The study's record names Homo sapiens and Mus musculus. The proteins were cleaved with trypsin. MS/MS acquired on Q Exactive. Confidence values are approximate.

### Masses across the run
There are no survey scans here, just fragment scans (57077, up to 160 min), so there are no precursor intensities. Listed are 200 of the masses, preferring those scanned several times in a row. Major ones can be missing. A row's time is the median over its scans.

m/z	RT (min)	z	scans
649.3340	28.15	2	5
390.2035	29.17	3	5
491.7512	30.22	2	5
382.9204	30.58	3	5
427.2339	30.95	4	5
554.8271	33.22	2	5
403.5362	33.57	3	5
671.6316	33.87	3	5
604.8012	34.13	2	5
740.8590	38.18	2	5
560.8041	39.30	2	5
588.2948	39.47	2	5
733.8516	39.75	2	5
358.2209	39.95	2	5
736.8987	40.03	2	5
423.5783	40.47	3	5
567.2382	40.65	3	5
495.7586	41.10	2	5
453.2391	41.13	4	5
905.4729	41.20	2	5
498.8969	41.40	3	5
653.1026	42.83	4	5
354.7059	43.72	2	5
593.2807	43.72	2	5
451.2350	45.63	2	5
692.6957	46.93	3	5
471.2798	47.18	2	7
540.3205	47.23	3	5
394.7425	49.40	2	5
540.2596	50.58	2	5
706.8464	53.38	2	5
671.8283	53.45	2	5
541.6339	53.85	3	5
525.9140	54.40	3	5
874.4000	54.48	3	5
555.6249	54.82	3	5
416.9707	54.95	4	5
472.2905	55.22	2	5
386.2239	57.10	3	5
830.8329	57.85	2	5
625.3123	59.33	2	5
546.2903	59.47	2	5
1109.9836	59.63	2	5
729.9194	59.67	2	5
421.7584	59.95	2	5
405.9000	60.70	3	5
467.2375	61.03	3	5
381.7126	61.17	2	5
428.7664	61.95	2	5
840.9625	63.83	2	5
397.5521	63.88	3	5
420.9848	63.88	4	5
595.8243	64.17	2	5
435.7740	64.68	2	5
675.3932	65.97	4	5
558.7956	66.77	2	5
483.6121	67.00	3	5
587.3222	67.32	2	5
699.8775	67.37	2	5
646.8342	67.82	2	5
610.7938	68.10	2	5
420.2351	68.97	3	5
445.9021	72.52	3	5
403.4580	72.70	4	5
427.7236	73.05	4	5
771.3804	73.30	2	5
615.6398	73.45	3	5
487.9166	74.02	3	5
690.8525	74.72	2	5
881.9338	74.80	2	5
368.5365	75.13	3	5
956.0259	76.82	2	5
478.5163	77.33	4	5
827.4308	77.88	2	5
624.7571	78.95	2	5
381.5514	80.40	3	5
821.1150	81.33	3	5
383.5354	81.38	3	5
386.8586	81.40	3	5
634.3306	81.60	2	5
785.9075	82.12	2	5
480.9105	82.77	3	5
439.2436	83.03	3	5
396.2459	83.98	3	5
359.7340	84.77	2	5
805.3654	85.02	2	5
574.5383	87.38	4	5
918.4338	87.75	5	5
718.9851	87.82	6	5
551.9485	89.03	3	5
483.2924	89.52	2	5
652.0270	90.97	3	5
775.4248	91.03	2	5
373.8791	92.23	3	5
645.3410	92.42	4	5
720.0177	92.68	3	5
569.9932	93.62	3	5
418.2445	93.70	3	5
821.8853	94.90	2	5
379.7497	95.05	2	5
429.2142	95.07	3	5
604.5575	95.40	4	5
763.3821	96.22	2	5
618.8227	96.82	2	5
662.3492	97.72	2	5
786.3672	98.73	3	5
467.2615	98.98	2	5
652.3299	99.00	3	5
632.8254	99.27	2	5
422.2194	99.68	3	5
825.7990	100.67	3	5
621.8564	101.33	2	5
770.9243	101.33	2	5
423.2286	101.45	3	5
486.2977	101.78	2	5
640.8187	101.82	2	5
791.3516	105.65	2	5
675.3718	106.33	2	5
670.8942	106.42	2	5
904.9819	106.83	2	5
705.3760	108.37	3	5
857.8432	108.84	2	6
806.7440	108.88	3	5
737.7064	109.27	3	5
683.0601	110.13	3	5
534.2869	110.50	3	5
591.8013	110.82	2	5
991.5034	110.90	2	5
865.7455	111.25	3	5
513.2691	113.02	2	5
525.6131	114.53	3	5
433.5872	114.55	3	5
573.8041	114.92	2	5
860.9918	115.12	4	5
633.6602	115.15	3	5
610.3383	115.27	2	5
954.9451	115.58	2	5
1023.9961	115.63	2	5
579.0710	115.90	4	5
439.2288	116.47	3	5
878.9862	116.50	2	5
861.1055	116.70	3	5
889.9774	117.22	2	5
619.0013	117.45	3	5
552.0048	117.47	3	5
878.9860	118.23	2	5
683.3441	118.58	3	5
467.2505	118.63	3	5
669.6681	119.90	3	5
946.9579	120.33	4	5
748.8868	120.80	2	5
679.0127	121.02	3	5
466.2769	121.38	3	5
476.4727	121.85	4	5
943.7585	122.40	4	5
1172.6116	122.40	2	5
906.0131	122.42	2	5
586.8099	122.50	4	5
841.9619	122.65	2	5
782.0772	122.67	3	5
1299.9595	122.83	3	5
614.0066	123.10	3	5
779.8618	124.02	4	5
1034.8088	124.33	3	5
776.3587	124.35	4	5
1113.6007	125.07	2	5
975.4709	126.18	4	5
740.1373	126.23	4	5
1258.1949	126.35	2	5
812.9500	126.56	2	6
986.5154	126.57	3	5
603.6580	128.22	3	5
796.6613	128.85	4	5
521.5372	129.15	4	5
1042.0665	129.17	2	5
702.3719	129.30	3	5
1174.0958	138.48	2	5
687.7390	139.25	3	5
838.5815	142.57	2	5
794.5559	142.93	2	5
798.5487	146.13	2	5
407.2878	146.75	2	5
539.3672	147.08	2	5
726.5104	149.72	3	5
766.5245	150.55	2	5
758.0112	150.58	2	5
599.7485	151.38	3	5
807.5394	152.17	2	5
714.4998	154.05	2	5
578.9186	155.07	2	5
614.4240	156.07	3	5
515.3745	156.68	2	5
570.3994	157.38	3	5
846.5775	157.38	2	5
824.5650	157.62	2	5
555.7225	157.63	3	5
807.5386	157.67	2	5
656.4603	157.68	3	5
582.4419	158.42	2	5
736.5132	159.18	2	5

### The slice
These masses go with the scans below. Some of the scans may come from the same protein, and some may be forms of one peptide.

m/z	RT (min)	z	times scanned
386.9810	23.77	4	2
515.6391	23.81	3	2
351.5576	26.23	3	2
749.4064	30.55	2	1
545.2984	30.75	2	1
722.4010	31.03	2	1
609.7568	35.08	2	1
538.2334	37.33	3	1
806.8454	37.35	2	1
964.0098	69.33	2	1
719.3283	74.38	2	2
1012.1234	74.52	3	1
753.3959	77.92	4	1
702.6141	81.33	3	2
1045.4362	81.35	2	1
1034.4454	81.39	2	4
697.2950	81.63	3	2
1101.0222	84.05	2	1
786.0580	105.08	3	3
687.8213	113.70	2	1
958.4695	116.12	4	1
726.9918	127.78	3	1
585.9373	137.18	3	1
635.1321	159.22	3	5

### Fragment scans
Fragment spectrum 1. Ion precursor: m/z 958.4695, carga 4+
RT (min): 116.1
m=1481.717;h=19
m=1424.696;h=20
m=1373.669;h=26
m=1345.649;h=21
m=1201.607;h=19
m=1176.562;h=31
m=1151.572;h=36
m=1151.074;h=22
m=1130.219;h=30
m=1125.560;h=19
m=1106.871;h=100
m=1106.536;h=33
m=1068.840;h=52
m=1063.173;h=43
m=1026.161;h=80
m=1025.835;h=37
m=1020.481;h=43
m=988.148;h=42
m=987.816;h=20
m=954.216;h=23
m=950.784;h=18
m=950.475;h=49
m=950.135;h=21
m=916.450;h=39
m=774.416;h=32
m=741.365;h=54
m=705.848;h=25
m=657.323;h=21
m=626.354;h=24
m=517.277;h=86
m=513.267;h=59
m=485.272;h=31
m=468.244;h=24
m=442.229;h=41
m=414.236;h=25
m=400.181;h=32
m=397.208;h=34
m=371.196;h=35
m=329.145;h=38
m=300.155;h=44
What each peak is: 517.277 -> y4, 774.416 -> y7, 1020.481 -> y9, 1176.562 -> y11, 657.323 -> y12++, 705.848 -> y13++, 1481.717 -> y14, 741.365 -> y14++, 1151.074 -> y22++, 1201.607 -> y23++, 1373.669 -> y27++, 987.816 -> y29+++, 1025.835 -> y30+++, 1068.840 -> y31+++, 1106.536 -> y32+++, 1130.219 -> y33+++, 300.155 -> b3, 371.196 -> b4, 442.229 -> b5, 513.267 -> b6, 626.354 -> b7, 414.236 -> a5, 485.272 -> a6, 329.145 -> internal GEAA, 397.208 -> internal LPDA, 988.148 -> y29+++ 13C, 1026.161 -> y30+++ 13C, 1106.871 -> y32+++ 13C, 1151.572 -> y22++ 13C
Candidate sequences:
1. LGEAAALENNTGSEATGPSRPLPDAPHGVMDSGLPWSK selected as M+1 (0.85)
Protein: SH3 and PX domain-containing protein 2B (SH3PXD2B, A1X283)

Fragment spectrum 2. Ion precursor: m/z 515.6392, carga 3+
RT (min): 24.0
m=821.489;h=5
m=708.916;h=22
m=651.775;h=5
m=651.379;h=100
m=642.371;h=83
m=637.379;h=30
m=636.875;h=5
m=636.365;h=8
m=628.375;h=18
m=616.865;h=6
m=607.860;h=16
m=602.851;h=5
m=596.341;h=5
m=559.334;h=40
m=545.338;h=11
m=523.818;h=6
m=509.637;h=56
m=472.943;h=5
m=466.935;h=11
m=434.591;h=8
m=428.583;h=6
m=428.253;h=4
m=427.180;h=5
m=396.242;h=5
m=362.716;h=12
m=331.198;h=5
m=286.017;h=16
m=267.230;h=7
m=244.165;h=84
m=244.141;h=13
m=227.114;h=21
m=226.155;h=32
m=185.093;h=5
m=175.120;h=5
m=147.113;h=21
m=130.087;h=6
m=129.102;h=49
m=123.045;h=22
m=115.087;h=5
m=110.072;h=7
What each peak is: 147.113 -> y1, 244.165 -> y2, 331.198 -> y3, 428.253 -> y4, 596.341 -> y6, 244.141 -> b2, 362.716 -> b6++, 523.818 -> b9++, 559.334 -> b10++, 607.860 -> b11++, 651.379 -> b12++, 129.102 -> y1-H2O, 130.087 -> y1-NH3, 226.155 -> y2-H2O, 227.114 -> b2-NH3, 642.371 -> b12-H2O++, 509.637 -> parent-H2O+++, 185.093 -> internal PS
Candidate sequences:
1. SRPQVRPKPAPSPK (0.99)
Protein: SH3 and PX domain-containing protein 2B (SH3PXD2B, A1X283)

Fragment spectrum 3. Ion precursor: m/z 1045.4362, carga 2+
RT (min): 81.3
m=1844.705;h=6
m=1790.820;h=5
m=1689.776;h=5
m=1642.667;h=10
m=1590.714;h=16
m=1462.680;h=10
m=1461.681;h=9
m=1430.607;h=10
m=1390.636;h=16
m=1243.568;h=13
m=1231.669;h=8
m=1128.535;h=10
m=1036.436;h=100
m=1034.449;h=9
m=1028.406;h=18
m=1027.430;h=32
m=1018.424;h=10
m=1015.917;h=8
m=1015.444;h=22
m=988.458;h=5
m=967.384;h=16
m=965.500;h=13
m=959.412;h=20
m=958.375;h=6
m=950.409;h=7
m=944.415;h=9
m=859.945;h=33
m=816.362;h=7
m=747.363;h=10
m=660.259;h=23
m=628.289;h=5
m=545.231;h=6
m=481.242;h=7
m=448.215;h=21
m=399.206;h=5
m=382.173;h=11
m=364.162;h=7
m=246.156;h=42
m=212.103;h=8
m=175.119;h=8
What each peak is: 175.119 -> y1, 246.156 -> y2, 448.215 -> y4, 747.363 -> y7, 1430.607 -> y13, 959.412 -> y17++, 545.231 -> b5, 660.259 -> b6, 1642.667 -> b15, 1844.705 -> b17, 958.375 -> b18++, 950.409 -> y17-H2O++, 1036.436 -> parent-H2O++
Candidate sequences:
1. GDRSEDFGVNEDLADSDAR and a sodium ion in place of a proton (+21.982 Da), position not fixed by the fragments (0.40)
Protein: Annexin A1 (ANXA1, P04083), if the peptide is right

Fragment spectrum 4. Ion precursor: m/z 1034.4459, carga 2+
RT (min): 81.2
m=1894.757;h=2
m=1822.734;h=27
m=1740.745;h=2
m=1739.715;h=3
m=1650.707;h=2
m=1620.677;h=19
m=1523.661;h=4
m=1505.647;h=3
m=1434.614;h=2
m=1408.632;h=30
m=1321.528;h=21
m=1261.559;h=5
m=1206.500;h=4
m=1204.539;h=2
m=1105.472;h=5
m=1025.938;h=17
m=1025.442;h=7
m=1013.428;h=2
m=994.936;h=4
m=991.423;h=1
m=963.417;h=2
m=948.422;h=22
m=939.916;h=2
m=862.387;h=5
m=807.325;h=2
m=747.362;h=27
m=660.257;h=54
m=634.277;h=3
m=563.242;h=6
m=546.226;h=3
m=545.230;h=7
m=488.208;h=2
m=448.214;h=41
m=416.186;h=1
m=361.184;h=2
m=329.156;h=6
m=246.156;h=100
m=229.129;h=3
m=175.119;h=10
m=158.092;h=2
What each peak is: 175.119 -> y1, 246.156 -> y2, 361.184 -> y3, 448.214 -> y4, 563.242 -> y5, 634.277 -> y6, 747.362 -> y7, 862.387 -> y8, 991.423 -> y9, 1105.472 -> y10, 1204.539 -> y11, 1261.559 -> y12, 1408.632 -> y13, 1523.661 -> y14, 948.422 -> y17++, 329.156 -> b3, 416.186 -> b4, 545.230 -> b5, 660.257 -> b6, 807.325 -> b7, 963.417 -> b9, 1206.500 -> b11, 1321.528 -> b12, 1434.614 -> b13, 1505.647 -> b14, 1620.677 -> b15, 1822.734 -> b17, 158.092 -> y1-NH3, 229.129 -> y2-NH3, 1025.442 -> parent-H2O++, 1025.938 -> parent-NH3++, 488.208 -> internal DRSE
Candidate sequences:
1. GDRSEDFGVNEDLADSDAR (0.99)
Protein: Annexin A1 (ANXA1, P04083)

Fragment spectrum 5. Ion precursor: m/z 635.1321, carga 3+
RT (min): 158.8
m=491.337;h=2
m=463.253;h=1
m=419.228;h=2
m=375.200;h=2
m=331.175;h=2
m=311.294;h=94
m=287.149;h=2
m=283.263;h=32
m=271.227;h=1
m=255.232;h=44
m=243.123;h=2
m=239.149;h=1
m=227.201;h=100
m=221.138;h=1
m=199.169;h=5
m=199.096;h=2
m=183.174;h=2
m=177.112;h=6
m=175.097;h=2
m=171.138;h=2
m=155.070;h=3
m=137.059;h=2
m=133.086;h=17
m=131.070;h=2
What each peak is: no ion series assigned
Candidate sequences: unidentified

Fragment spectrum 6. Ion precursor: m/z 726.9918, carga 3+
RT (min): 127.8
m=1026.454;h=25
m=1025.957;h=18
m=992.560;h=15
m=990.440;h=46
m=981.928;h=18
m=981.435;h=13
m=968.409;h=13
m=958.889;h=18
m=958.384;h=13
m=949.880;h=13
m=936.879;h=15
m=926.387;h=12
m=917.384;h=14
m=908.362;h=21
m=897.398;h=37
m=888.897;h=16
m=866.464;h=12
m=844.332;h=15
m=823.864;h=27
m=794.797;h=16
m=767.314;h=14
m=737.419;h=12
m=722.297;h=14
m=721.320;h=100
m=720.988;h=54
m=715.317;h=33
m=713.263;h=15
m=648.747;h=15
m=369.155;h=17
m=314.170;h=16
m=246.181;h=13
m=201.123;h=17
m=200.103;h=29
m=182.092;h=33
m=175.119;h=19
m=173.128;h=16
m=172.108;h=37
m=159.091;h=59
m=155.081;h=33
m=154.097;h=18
What each peak is: 246.181 -> y2, 737.419 -> y6, 866.464 -> y7, 823.864 -> y13++, 897.398 -> y14++, 990.440 -> y15++, 1025.957 -> y16++, 200.103 -> b2, 981.435 -> y15-H2O++, 981.928 -> y15-NH3++, 182.092 -> b2-H2O, 369.155 -> b3-NH3, 172.108 -> a2, 720.988 -> parent-H2O+++, 721.320 -> parent-NH3+++, 173.128 -> internal TV-CO, 201.123 -> internal TV, 159.091 -> imm W, 1026.454 -> y16++ 13C
Candidate sequences:
1. QAWFIENEEQEYVQTVK, carrying a calcium ion in place of two protons (+37.947 Da) at an undetermined site (0.90)
Protein: Annexin A1 (ANXA1, P04083)

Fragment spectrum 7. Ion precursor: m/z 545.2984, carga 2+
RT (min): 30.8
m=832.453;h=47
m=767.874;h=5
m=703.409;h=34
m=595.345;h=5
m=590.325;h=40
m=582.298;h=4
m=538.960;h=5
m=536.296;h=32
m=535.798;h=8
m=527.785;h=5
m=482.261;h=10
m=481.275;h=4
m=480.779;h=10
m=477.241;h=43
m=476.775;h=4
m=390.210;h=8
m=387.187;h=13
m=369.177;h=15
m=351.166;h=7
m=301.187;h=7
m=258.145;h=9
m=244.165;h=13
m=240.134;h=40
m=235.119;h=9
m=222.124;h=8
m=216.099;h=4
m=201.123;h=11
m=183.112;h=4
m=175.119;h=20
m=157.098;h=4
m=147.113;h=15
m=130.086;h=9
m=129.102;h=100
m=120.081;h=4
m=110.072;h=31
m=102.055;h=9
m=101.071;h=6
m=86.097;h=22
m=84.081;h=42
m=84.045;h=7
What each peak is: 175.119 -> y1, 390.210 -> y3, 477.241 -> y4, 590.325 -> y5, 703.409 -> y6, 832.453 -> y7, 480.779 -> y8++, 258.145 -> b2, 387.187 -> b3, 240.134 -> b2-H2O, 369.177 -> b3-H2O, 482.261 -> b4-H2O, 595.345 -> b5-H2O, 102.055 -> a1, 536.296 -> parent-H2O++, 183.112 -> internal LS-H2O, 201.123 -> internal LS, 216.099 -> internal SQ, 84.045 -> imm E-H2O, 84.081 -> imm K-NH3, 86.097 -> imm L/I, 101.071 -> imm Q
Candidate sequences:
1. EKELLSSQR (0.99)
Protein: SH3 and PX domain-containing protein 2B (SH3PXD2B, A1X283)

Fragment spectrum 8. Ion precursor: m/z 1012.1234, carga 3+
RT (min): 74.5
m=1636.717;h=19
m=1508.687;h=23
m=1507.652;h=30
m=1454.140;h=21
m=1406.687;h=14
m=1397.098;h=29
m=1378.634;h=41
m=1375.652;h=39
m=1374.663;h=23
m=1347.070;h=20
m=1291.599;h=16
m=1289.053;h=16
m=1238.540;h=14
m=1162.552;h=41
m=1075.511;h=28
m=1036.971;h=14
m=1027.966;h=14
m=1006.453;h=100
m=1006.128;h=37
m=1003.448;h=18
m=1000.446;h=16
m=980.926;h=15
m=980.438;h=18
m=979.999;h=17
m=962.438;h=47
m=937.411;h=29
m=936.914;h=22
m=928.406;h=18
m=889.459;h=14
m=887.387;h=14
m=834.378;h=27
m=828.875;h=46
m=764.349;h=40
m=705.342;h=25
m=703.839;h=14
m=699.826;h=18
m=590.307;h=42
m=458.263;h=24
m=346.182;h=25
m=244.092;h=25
What each peak is: 346.182 -> y3, 590.307 -> y5, 705.342 -> y6, 834.378 -> y7, 962.438 -> y8, 1075.511 -> y9, 1162.552 -> y10, 1291.599 -> y11, 1378.634 -> y12, 1507.652 -> y13, 1636.717 -> y14, 887.387 -> y15++, 1238.540 -> y21++, 1289.053 -> y22++, 1397.098 -> y24++, 458.263 -> b4, 889.459 -> b8, 699.826 -> b12++, 764.349 -> b13++, 828.875 -> b14++, 936.914 -> b16++, 980.438 -> b17++, 1036.971 -> b18++, 928.406 -> b16-NH3++, 1027.966 -> b18-H2O++, 1006.128 -> parent-H2O+++, 1006.453 -> parent-NH3+++, 244.092 -> internal EN, 937.411 -> b16++ 13C
Candidate sequences:
1. KLTDTSKDEENHEESESLQEDMLGNR (0.99)
Protein: Cell division cycle and apoptosis regulator protein 1 (CCAR1, Q8IX12)

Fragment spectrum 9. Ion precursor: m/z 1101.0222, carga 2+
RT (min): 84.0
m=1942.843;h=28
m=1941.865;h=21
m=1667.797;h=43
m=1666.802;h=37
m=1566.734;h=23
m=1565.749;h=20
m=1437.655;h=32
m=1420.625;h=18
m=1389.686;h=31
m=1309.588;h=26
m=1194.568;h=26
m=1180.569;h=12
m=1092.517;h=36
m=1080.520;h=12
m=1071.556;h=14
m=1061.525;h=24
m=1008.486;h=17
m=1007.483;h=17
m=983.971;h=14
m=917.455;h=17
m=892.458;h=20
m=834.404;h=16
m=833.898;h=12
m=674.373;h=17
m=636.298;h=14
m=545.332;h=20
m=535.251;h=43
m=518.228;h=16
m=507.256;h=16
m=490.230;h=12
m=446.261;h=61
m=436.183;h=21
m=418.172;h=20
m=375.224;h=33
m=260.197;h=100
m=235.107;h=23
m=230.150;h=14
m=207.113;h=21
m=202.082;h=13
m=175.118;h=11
What each peak is: 260.197 -> y2, 375.224 -> y3, 446.261 -> y4, 545.332 -> y5, 674.373 -> y6, 917.455 -> y8, 1080.520 -> y9, 1194.568 -> y10, 1309.588 -> y11, 1437.655 -> y12, 1565.749 -> y13, 1666.802 -> y14, 833.898 -> y14++, 983.971 -> y17++, 235.107 -> b2, 436.183 -> b4, 535.251 -> b5, 636.298 -> b6, 892.458 -> b8, 1007.483 -> b9, 1941.865 -> b17, 1420.625 -> y12-NH3, 418.172 -> b4-H2O, 518.228 -> b5-NH3, 207.113 -> a2, 507.256 -> a5, 1092.517 -> parent-NH3++, 202.082 -> internal SN, 230.150 -> internal TK, 834.404 -> y14++ 13C, 1008.486 -> b9 13C, 1667.797 -> y14 13C
Candidate sequences:
1. SFSNVTKQDNYNEEVADLK (0.99)
Protein: Activating signal cointegrator 1 complex subunit 3 (ASCC3, Q8N3C0)

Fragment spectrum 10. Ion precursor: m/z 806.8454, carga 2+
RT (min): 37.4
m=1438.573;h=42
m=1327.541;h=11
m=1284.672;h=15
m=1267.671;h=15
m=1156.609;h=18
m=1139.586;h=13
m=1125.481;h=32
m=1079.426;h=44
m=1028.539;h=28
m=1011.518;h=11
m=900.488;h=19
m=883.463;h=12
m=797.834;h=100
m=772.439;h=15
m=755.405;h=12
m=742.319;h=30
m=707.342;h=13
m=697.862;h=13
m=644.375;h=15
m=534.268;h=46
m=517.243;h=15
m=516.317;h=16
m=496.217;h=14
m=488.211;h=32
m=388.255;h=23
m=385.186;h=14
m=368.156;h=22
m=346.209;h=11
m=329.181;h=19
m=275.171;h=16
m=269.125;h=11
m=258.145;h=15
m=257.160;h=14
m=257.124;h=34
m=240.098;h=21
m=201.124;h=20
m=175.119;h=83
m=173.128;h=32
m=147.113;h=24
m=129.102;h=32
What each peak is: 175.119 -> y1, 534.268 -> y4, 1125.481 -> y11, 1327.541 -> y13, 742.319 -> y14++, 488.211 -> b4, 1079.426 -> b11, 1438.573 -> b14, 517.243 -> y4-NH3, 269.125 -> b2-NH3, 797.834 -> parent-H2O++
Candidate sequences:
1. ERSDSGGSSSEPFDR (0.90)
Protein: Protein PRRC2A (PRRC2A, P48634)
Probably mixed in: SLQQQQQQQQLQK [z=2] - 147.113 -> y1, 201.124 -> b2, 275.171 -> y2, 329.181 -> b3, 388.255 -> y3, 516.317 -> y4, 644.375 -> y5, 900.488 -> y7, 1156.609 -> y9, 1284.672 -> y10

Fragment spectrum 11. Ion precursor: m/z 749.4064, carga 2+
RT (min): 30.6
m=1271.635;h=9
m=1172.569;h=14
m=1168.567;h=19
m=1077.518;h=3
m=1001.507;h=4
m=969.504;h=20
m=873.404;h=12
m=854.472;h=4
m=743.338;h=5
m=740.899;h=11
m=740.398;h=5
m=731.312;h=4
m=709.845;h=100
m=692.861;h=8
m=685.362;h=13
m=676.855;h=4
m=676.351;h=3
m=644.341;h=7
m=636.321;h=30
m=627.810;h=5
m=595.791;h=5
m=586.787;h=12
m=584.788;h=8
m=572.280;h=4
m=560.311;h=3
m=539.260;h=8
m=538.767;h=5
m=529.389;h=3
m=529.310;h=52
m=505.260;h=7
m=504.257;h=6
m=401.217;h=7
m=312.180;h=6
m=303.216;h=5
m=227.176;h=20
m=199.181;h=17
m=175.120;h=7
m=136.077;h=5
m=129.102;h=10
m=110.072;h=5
What each peak is: 303.216 -> y2, 529.310 -> y4, 644.341 -> y5, 873.404 -> y7, 1001.507 -> y8, 1172.569 -> y10, 586.787 -> y10++, 1271.635 -> y11, 636.321 -> y11++, 692.861 -> y12++, 227.176 -> b2, 854.472 -> b8, 969.504 -> b9, 676.351 -> b12++, 129.102 -> y1-H2O, 627.810 -> y11-NH3++, 199.181 -> a2, 740.398 -> parent-H2O++, 740.899 -> parent-NH3++, 676.855 -> b12++ 13C
Candidate sequences:
1. ILVGNKNDDPERK (0.99)
Protein: Ras-related protein Rab-35 (RAB35, Q15286)

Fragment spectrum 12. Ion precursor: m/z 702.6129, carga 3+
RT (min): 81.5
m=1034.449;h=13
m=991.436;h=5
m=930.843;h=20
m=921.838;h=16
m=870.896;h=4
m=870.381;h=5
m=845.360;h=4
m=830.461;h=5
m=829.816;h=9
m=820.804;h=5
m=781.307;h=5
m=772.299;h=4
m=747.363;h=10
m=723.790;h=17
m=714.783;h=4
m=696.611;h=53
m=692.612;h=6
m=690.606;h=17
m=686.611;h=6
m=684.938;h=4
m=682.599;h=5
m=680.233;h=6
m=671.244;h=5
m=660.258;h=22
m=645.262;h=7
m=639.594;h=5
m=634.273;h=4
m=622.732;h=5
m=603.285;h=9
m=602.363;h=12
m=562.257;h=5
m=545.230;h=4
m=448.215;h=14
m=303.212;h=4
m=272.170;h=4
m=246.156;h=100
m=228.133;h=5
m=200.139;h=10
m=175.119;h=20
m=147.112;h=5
Compared with scan 4, this peptide measures about 37.94 Da heavier. Shared peaks include scan 4's b5, b6, y1, y2, y4, y6 and y7.
What each peak is: 175.119 -> y1, 246.156 -> y2, 448.215 -> y4, 634.273 -> y6, 747.363 -> y7, 723.790 -> y13++, 781.307 -> y14++, 645.262 -> y17+++, 545.230 -> b5, 660.258 -> b6, 622.732 -> b11++, 772.299 -> b14++, 829.816 -> b15++, 930.843 -> b17++, 845.360 -> y8-NH3, 714.783 -> y13-H2O++, 820.804 -> b15-H2O++, 921.838 -> b17-H2O++, 696.611 -> parent-H2O+++
Candidate sequences:
1. GDRSEDFGVNEDLADSDAR plus a calcium ion in place of two protons (+37.947 Da), site not determined (0.90)
Protein: Annexin A1 (ANXA1, P04083)

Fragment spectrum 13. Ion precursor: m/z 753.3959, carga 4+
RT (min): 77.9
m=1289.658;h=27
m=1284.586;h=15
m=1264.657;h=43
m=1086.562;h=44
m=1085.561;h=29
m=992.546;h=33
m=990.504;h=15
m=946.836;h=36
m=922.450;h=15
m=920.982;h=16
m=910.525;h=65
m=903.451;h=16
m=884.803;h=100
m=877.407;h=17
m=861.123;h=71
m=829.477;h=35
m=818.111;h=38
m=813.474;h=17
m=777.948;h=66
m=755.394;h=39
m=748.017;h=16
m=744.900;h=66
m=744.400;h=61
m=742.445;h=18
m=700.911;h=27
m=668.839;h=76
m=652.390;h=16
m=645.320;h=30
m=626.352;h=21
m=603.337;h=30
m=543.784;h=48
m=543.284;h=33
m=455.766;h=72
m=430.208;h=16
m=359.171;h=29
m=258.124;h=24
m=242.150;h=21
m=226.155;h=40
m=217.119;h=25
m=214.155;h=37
What each peak is: 603.337 -> y5, 813.474 -> y7, 910.525 -> y8, 455.766 -> y8++, 652.390 -> y12++, 700.911 -> y13++, 777.948 -> y15++, 818.111 -> y23+++, 861.123 -> y24+++, 884.803 -> y25+++, 946.836 -> y26+++, 359.171 -> b3, 430.208 -> b4, 226.155 -> internal PK, 258.124 -> internal AW
Candidate sequences:
1. TAWAETSRPPETEPGPPAPKPPLPPPHR (0.90)
Protein: Protein PRRC2A (PRRC2A, P48634)

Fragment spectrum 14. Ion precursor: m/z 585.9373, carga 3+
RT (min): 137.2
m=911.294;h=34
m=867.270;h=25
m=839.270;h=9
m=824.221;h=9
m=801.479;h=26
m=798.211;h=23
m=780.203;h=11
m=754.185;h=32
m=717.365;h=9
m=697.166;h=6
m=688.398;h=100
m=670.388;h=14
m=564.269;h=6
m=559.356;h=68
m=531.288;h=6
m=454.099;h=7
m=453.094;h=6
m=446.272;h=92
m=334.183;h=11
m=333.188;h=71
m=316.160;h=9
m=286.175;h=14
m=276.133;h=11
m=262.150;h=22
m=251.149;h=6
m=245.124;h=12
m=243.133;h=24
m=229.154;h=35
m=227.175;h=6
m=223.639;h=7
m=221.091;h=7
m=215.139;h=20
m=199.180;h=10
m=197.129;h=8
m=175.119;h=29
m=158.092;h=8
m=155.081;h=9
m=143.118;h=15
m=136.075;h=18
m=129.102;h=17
What each peak is: 175.119 -> y1, 262.150 -> y2, 333.188 -> y3, 446.272 -> y4, 223.639 -> y4++, 559.356 -> y5, 688.398 -> y6, 801.479 -> y7, 158.092 -> y1-NH3, 245.124 -> y2-NH3, 316.160 -> y3-NH3, 670.388 -> y6-H2O, 824.221 -> b8-H2O, 143.118 -> a2, 197.129 -> internal TL-H2O, 199.180 -> internal LI-CO, 215.139 -> internal TL, 227.175 -> internal LI, 243.133 -> internal IE
Candidate sequences:
1. GLGTDEDTLIEILASR, carrying an iron(III) ion in place of three protons (+52.911 Da) at an undetermined site (0.40)
Protein: Annexin A1 (ANXA1, P04083), if the peptide is right

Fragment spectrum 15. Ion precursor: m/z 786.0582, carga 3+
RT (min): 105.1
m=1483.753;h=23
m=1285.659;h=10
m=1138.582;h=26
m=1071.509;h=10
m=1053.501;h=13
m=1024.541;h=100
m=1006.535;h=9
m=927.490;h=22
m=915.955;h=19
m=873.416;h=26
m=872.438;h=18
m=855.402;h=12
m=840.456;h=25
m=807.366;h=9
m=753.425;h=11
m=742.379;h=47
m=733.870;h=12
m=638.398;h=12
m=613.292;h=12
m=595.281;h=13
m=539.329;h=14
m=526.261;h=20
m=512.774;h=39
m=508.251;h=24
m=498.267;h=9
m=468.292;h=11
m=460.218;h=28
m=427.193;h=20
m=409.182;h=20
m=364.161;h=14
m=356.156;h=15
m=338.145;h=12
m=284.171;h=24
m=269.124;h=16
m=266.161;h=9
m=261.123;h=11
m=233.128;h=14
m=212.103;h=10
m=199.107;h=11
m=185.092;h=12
What each peak is: 284.171 -> y2, 468.292 -> y4, 539.329 -> y5, 638.398 -> y6, 753.425 -> y7, 840.456 -> y8, 927.490 -> y9, 1024.541 -> y10, 512.774 -> y10++, 1138.582 -> y11, 1285.659 -> y12, 1483.753 -> y14, 742.379 -> y14++, 872.438 -> y16++, 915.955 -> y17++, 212.103 -> b3, 269.124 -> b4, 356.156 -> b5, 427.193 -> b6, 526.261 -> b7, 613.292 -> b8, 873.416 -> b10, 1071.509 -> b12, 266.161 -> y2-H2O, 1006.535 -> y10-H2O, 733.870 -> y14-NH3++, 338.145 -> b5-H2O, 409.182 -> b6-H2O, 508.251 -> b7-H2O, 595.281 -> b8-H2O, 855.402 -> b10-H2O, 1053.501 -> b12-H2O, 498.267 -> a7, 185.092 -> internal SP, 199.107 -> internal PT, 233.128 -> internal PY-CO, 261.123 -> internal PY, 460.218 -> internal PTFN
Candidate sequences:
1. GGPGSAVSPYPTFNPSSDVAALHK (0.99)
Protein: Annexin A1 (ANXA1, P04083)

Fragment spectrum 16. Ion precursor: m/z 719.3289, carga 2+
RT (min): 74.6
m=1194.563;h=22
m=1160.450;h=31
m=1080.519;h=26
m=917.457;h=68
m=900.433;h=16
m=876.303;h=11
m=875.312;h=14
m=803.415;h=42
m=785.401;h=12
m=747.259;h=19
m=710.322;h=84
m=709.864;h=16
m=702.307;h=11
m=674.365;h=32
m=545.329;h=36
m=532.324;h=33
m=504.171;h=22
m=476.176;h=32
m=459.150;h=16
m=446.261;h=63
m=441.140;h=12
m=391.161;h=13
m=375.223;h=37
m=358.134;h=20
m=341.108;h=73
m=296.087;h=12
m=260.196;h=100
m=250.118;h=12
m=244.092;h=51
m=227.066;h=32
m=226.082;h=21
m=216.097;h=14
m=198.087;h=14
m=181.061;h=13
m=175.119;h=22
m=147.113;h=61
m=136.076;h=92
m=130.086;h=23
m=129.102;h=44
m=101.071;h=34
Against scan 9, this peptide measures about 763.39 Da lighter. The peaks in common include that scan's y2, y3, y4, y5, y6, y8, y9 and y10. Shifted by that mass: that scan's b9 to 244.092 (b2 here).
What each peak is: 147.113 -> y1, 260.196 -> y2, 375.223 -> y3, 446.261 -> y4, 545.329 -> y5, 674.365 -> y6, 803.415 -> y7, 917.457 -> y8, 1080.519 -> y9, 1194.563 -> y10, 244.092 -> b2, 358.134 -> b3, 129.102 -> y1-H2O, 130.086 -> y1-NH3, 785.401 -> y7-H2O, 900.433 -> y8-NH3, 226.082 -> b2-H2O, 227.066 -> b2-NH3, 341.108 -> b3-NH3, 504.171 -> b4-NH3, 747.259 -> b6-NH3, 875.312 -> b7-H2O, 876.303 -> b7-NH3, 1160.450 -> b10-H2O, 101.071 -> a1, 216.097 -> a2, 710.322 -> parent-H2O++, 136.076 -> imm Y
Candidate sequences:
1. QDNYNEEVADLK (0.99)
Protein: Activating signal cointegrator 1 complex subunit 3 (ASCC3, Q8N3C0)

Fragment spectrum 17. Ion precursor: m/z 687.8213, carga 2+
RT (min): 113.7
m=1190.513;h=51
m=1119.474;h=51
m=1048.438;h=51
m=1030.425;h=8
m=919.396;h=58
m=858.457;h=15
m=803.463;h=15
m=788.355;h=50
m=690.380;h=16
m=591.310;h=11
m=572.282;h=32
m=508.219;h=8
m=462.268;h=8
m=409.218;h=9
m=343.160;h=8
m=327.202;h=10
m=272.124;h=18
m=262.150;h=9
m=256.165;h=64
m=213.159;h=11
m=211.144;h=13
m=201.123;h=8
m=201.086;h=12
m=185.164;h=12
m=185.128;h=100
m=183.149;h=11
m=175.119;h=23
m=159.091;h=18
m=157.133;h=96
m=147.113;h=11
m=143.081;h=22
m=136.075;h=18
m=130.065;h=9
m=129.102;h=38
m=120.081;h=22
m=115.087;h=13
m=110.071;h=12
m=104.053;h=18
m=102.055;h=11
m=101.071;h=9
What each peak is: 175.119 -> y1, 262.150 -> y2, 409.218 -> y3, 572.282 -> y4, 788.355 -> y6, 919.396 -> y7, 1048.438 -> y8, 1119.474 -> y9, 1190.513 -> y10, 185.128 -> b2, 256.165 -> b3, 327.202 -> b4, 1030.425 -> y8-H2O, 157.133 -> a2, 115.087 -> internal AA-CO, 143.081 -> internal AA, 201.086 -> internal AE, 272.124 -> internal AAE, 102.055 -> imm E, 104.053 -> imm M, 120.081 -> imm F, 136.075 -> imm Y
Candidate sequences:
1. ALAAEMTDYFSR (0.99)
Protein: Activating signal cointegrator 1 complex subunit 3 (ASCC3, Q8N3C0)

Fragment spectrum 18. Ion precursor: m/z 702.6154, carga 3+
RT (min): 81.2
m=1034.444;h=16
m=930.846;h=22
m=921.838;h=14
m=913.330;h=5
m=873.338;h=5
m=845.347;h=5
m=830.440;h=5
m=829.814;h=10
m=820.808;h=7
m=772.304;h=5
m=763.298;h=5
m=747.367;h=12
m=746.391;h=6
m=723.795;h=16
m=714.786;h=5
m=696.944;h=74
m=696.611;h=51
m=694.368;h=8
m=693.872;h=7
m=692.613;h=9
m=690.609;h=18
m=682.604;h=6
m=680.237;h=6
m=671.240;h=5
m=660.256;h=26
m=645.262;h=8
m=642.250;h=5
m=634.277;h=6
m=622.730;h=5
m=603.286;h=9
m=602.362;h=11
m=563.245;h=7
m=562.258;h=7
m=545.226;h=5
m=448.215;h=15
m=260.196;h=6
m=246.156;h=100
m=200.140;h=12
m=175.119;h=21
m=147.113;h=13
The same precursor as scan 12 and at about the same time. A modification may sit on another residue here, which would move the fragments between the two sites. The peaks in common include that scan's b17++, y1, y2, y4, y6, y7, y13++ and y17+++.
What each peak is: 175.119 -> y1, 246.156 -> y2, 448.215 -> y4, 563.245 -> y5, 634.277 -> y6, 747.367 -> y7, 723.795 -> y13++, 645.262 -> y17+++, 545.226 -> b5, 660.256 -> b6, 680.237 -> b12++, 772.304 -> b14++, 829.814 -> b15++, 873.338 -> b16++, 930.846 -> b17++, 714.786 -> y13-H2O++, 642.250 -> b6-H2O, 671.240 -> b12-H2O++, 763.298 -> b14-H2O++, 820.808 -> b15-H2O++, 921.838 -> b17-H2O++, 696.611 -> parent-H2O+++, 696.944 -> parent-NH3+++
Candidate sequences:
1. GDRSEDFGVNEDLADSDAR, carrying a calcium ion in place of two protons (+37.947 Da) at an undetermined site (0.90)
Protein: Annexin A1 (ANXA1, P04083)

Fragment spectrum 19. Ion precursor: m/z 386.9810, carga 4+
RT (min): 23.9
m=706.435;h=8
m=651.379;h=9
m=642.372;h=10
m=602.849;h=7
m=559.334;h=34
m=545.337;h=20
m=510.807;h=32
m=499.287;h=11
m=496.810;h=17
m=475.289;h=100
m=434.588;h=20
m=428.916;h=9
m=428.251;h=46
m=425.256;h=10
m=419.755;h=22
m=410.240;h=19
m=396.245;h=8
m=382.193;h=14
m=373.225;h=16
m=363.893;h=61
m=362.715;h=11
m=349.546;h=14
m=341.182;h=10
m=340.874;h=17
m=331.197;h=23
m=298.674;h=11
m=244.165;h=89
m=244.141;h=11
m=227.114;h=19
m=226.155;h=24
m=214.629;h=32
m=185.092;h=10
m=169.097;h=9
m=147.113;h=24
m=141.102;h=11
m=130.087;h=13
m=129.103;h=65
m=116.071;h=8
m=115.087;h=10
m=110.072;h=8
Same neutral mass as scan 2, in a different charge state and at about the same time. Recurring here: that scan's b2, b6++, b10++, b12++, y1, y2, y3 and y4.
What each peak is: 147.113 -> y1, 244.165 -> y2, 331.197 -> y3, 428.251 -> y4, 214.629 -> y4++, 499.287 -> y5, 298.674 -> y6++, 244.141 -> b2, 362.715 -> b6++, 475.289 -> b8++, 349.546 -> b9+++, 559.334 -> b10++, 373.225 -> b10+++, 651.379 -> b12++, 434.588 -> b12+++, 129.103 -> y1-H2O, 130.087 -> y1-NH3, 226.155 -> y2-H2O, 410.240 -> y4-H2O, 227.114 -> b2-NH3, 642.372 -> b12-H2O++, 141.102 -> internal PA-CO, 169.097 -> internal PA, 185.092 -> internal PS, 706.435 -> internal PQVRPK
Candidate sequences:
1. SRPQVRPKPAPSPK (0.99)
Protein: SH3 and PX domain-containing protein 2B (SH3PXD2B, A1X283)

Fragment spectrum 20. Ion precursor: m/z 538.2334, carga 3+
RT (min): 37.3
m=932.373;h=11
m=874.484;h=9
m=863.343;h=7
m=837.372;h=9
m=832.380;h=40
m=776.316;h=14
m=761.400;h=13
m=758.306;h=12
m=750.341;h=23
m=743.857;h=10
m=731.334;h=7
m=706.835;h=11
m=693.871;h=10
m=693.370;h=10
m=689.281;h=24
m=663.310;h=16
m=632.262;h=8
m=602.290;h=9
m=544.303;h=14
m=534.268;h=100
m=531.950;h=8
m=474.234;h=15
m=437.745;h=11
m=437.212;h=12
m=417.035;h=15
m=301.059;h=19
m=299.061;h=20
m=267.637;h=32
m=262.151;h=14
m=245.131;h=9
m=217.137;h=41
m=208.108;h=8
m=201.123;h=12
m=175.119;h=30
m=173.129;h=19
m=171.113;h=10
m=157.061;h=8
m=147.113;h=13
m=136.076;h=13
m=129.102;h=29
What each peak is: 175.119 -> y1, 437.212 -> y3, 534.268 -> y4, 267.637 -> y4++, 663.310 -> y5, 750.341 -> y6, 837.372 -> y7, 632.262 -> b6, 689.281 -> b7, 776.316 -> b8, 863.343 -> b9, 758.306 -> b8-H2O, 932.373 -> b10-H2O
Candidate sequences:
1. ERSDSGGSSSEPFDR (0.99)
Protein: Protein PRRC2A (PRRC2A, P48634)

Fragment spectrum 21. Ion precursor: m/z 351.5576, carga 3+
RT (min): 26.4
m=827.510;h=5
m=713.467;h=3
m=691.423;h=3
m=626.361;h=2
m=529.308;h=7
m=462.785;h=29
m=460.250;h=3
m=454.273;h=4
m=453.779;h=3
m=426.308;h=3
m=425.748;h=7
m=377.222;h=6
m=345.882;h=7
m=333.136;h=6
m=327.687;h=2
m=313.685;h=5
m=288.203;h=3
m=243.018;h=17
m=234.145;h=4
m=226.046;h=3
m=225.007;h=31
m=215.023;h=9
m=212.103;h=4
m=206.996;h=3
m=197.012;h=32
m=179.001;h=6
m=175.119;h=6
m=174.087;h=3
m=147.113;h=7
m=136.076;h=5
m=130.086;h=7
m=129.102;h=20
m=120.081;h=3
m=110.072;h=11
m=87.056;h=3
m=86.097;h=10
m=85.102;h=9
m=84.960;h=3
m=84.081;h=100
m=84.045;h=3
What each peak is: 147.113 -> y1, 234.145 -> y2, 713.467 -> y6, 827.510 -> y7, 462.785 -> y8++, 453.779 -> b8++, 129.102 -> y1-H2O, 130.086 -> y1-NH3, 454.273 -> y8-NH3++, 345.882 -> parent-NH3+++, 691.423 -> internal PNLRPI, 84.081 -> imm K-NH3, 86.097 -> imm L/I, 87.056 -> imm N
Candidate sequences:
1. KPNLRPISK (0.99)
Protein: SH3 and PX domain-containing protein 2B (SH3PXD2B, A1X283)

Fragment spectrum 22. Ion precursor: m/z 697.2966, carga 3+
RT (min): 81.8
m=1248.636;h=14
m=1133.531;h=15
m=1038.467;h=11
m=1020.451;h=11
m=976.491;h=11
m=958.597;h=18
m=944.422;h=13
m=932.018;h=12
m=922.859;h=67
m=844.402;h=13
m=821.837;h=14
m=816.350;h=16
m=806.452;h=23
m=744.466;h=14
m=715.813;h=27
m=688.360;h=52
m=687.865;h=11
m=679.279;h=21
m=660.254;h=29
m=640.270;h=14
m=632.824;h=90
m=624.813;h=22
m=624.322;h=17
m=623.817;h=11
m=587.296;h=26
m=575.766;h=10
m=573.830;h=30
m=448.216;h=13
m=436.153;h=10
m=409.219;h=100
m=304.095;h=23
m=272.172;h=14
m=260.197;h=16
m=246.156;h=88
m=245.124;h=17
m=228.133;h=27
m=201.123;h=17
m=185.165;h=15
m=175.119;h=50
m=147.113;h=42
What each peak is: 175.119 -> y1, 246.156 -> y2, 448.216 -> y4, 715.813 -> y13++, 660.254 -> b6, 821.837 -> b15++, 922.859 -> b17++
Candidate sequences:
1. GDRSEDFGVNEDLADSDAR plus a sodium ion in place of a proton (+21.982 Da), site not determined (0.25)
Protein: Annexin A1 (ANXA1, P04083), if the peptide is right

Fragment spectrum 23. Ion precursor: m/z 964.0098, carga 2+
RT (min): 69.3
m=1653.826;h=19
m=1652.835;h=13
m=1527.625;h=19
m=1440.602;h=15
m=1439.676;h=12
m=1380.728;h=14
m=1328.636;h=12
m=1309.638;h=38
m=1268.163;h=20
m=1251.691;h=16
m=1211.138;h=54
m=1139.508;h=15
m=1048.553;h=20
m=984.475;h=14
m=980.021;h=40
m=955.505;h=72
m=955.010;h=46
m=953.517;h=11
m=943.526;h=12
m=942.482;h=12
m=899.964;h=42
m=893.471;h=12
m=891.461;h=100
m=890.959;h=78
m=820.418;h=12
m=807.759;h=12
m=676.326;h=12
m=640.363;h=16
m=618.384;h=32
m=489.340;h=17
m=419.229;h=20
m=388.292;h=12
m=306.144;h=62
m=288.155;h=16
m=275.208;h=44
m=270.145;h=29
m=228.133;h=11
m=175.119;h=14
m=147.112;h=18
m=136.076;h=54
What each peak is: no ion series assigned
Candidate sequences: unidentified

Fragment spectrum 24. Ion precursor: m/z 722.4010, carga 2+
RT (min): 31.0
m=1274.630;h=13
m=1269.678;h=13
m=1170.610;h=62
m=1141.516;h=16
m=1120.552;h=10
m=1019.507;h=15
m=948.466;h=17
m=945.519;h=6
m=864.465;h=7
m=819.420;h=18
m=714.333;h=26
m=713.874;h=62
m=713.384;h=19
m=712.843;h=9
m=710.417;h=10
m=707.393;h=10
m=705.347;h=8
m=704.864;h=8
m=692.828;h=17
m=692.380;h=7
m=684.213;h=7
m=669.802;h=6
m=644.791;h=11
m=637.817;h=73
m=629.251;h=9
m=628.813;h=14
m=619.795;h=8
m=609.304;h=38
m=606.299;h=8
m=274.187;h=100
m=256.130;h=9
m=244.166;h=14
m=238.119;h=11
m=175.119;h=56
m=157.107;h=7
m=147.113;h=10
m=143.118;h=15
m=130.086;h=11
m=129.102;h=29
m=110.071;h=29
What each peak is: 175.119 -> y1, 274.187 -> y2, 710.417 -> y6, 1170.610 -> b11, 1269.678 -> b12, 157.107 -> y1-H2O
Candidate sequences:
1. KTSSSSRPLPEVR (0.90)
Protein: SH3 and PX domain-containing protein 2B (SH3PXD2B, A1X283)

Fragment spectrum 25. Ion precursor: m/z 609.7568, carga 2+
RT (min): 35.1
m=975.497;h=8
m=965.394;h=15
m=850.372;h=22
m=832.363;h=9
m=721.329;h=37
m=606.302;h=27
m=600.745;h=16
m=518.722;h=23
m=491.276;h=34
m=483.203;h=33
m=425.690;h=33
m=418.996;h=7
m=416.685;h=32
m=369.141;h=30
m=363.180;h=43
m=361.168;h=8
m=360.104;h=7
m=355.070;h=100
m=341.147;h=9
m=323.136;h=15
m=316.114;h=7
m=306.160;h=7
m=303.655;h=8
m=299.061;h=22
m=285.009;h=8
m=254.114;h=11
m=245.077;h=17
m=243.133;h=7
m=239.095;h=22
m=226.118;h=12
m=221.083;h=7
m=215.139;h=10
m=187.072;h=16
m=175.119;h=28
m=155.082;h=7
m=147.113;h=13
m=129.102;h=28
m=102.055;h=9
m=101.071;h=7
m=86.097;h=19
What each peak is: 175.119 -> y1, 306.160 -> y2, 363.180 -> y3, 491.276 -> y4, 606.302 -> y5, 303.655 -> y5++, 721.329 -> y6, 361.168 -> y6++, 850.372 -> y7, 425.690 -> y7++, 965.394 -> y8, 483.203 -> y8++, 518.722 -> y9++, 254.114 -> b3, 369.141 -> b4, 832.363 -> y7-H2O, 416.685 -> y7-H2O++, 155.082 -> a2, 226.118 -> a3, 341.147 -> a4, 600.745 -> parent-H2O++, 187.072 -> internal AD, 245.077 -> internal DE, 316.114 -> internal ADE, 360.104 -> internal DED, 101.071 -> imm Q, 102.055 -> imm E
Candidate sequences:
1. [-17.0265]-QAADEDDKGMR (0.99)
Protein: Protein PRRC2A (PRRC2A, P48634)

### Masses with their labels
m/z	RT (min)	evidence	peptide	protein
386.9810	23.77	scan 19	SRPQVRPKPAPSPK	SH3PXD2B
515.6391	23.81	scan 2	SRPQVRPKPAPSPK	SH3PXD2B
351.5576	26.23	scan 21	KPNLRPISK	SH3PXD2B
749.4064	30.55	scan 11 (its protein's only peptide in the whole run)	ILVGNKNDDPERK	RAB35 (rests on one peptide)
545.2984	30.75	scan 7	EKELLSSQR	SH3PXD2B
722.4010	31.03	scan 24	KTSSSSRPLPEVR	SH3PXD2B
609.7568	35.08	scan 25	[-17.0265]-QAADEDDKGMR	PRRC2A
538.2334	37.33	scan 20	ERSDSGGSSSEPFDR	PRRC2A
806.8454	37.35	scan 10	ERSDSGGSSSEPFDR	PRRC2A
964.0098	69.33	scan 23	unknown	-
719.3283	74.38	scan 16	QDNYNEEVADLK	ASCC3
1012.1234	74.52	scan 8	KLTDTSKDEENHEESESLQEDMLGNR	CCAR1
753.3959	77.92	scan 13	TAWAETSRPPETEPGPPAPKPPLPPPHR	PRRC2A
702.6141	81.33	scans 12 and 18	GDRSEDFGVNEDLADSDAR plus a calcium ion in place of two protons (+37.947 Da), site not determined	ANXA1
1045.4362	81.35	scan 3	GDRSEDFGVNEDLADSDAR with a sodium ion in place of a proton (+21.982 Da); the site is not settled (only a guess)	ANXA1, if the peptide is right
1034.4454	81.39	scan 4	GDRSEDFGVNEDLADSDAR	ANXA1
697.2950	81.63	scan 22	GDRSEDFGVNEDLADSDAR, carrying a sodium ion in place of a proton (+21.982 Da) at an undetermined site (only a guess)	ANXA1, if the peptide is right
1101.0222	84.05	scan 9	SFSNVTKQDNYNEEVADLK	ASCC3
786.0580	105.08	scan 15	GGPGSAVSPYPTFNPSSDVAALHK	ANXA1
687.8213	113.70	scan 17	ALAAEMTDYFSR	ASCC3
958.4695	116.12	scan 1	LGEAAALENNTGSEATGPSRPLPDAPHGVMDSGLPWSK selected as M+1	SH3PXD2B
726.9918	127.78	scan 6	QAWFIENEEQEYVQTVK, carrying a calcium ion in place of two protons (+37.947 Da) at an undetermined site	ANXA1
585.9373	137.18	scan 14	GLGTDEDTLIEILASR and an iron(III) ion in place of three protons (+52.911 Da), position not fixed by the fragments (only a guess)	ANXA1, if the peptide is right
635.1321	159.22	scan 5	unknown	-

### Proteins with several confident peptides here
- Scans 1, 2, 7, 19, 21 and 24: 5 peptides of SH3 and PX domain-containing protein 2B (SH3PXD2B, A1X283). These scans cover residues 313-321, 449-486, 609-617, 638-651 and 767-779 of its 911 residues.
- Scans 4, 6, 12, 15 and 18: 3 peptides of Annexin A1 (ANXA1, P04083). These scans cover residues 10-26, 30-53 and 186-204 of its 346 residues. Scans 3, 14 and 22 may belong here too.
- Scans 9, 16 and 17: 3 peptides of Activating signal cointegrator 1 complex subunit 3 (ASCC3, Q8N3C0). These scans cover residues 12-30 and 541-552 of its 2202 residues.
- Scans 10, 13, 20 and 25: 3 peptides of Protein PRRC2A (PRRC2A, P48634). These scans cover residues 390-417, 757-771 and 812-822 of its 2157 residues.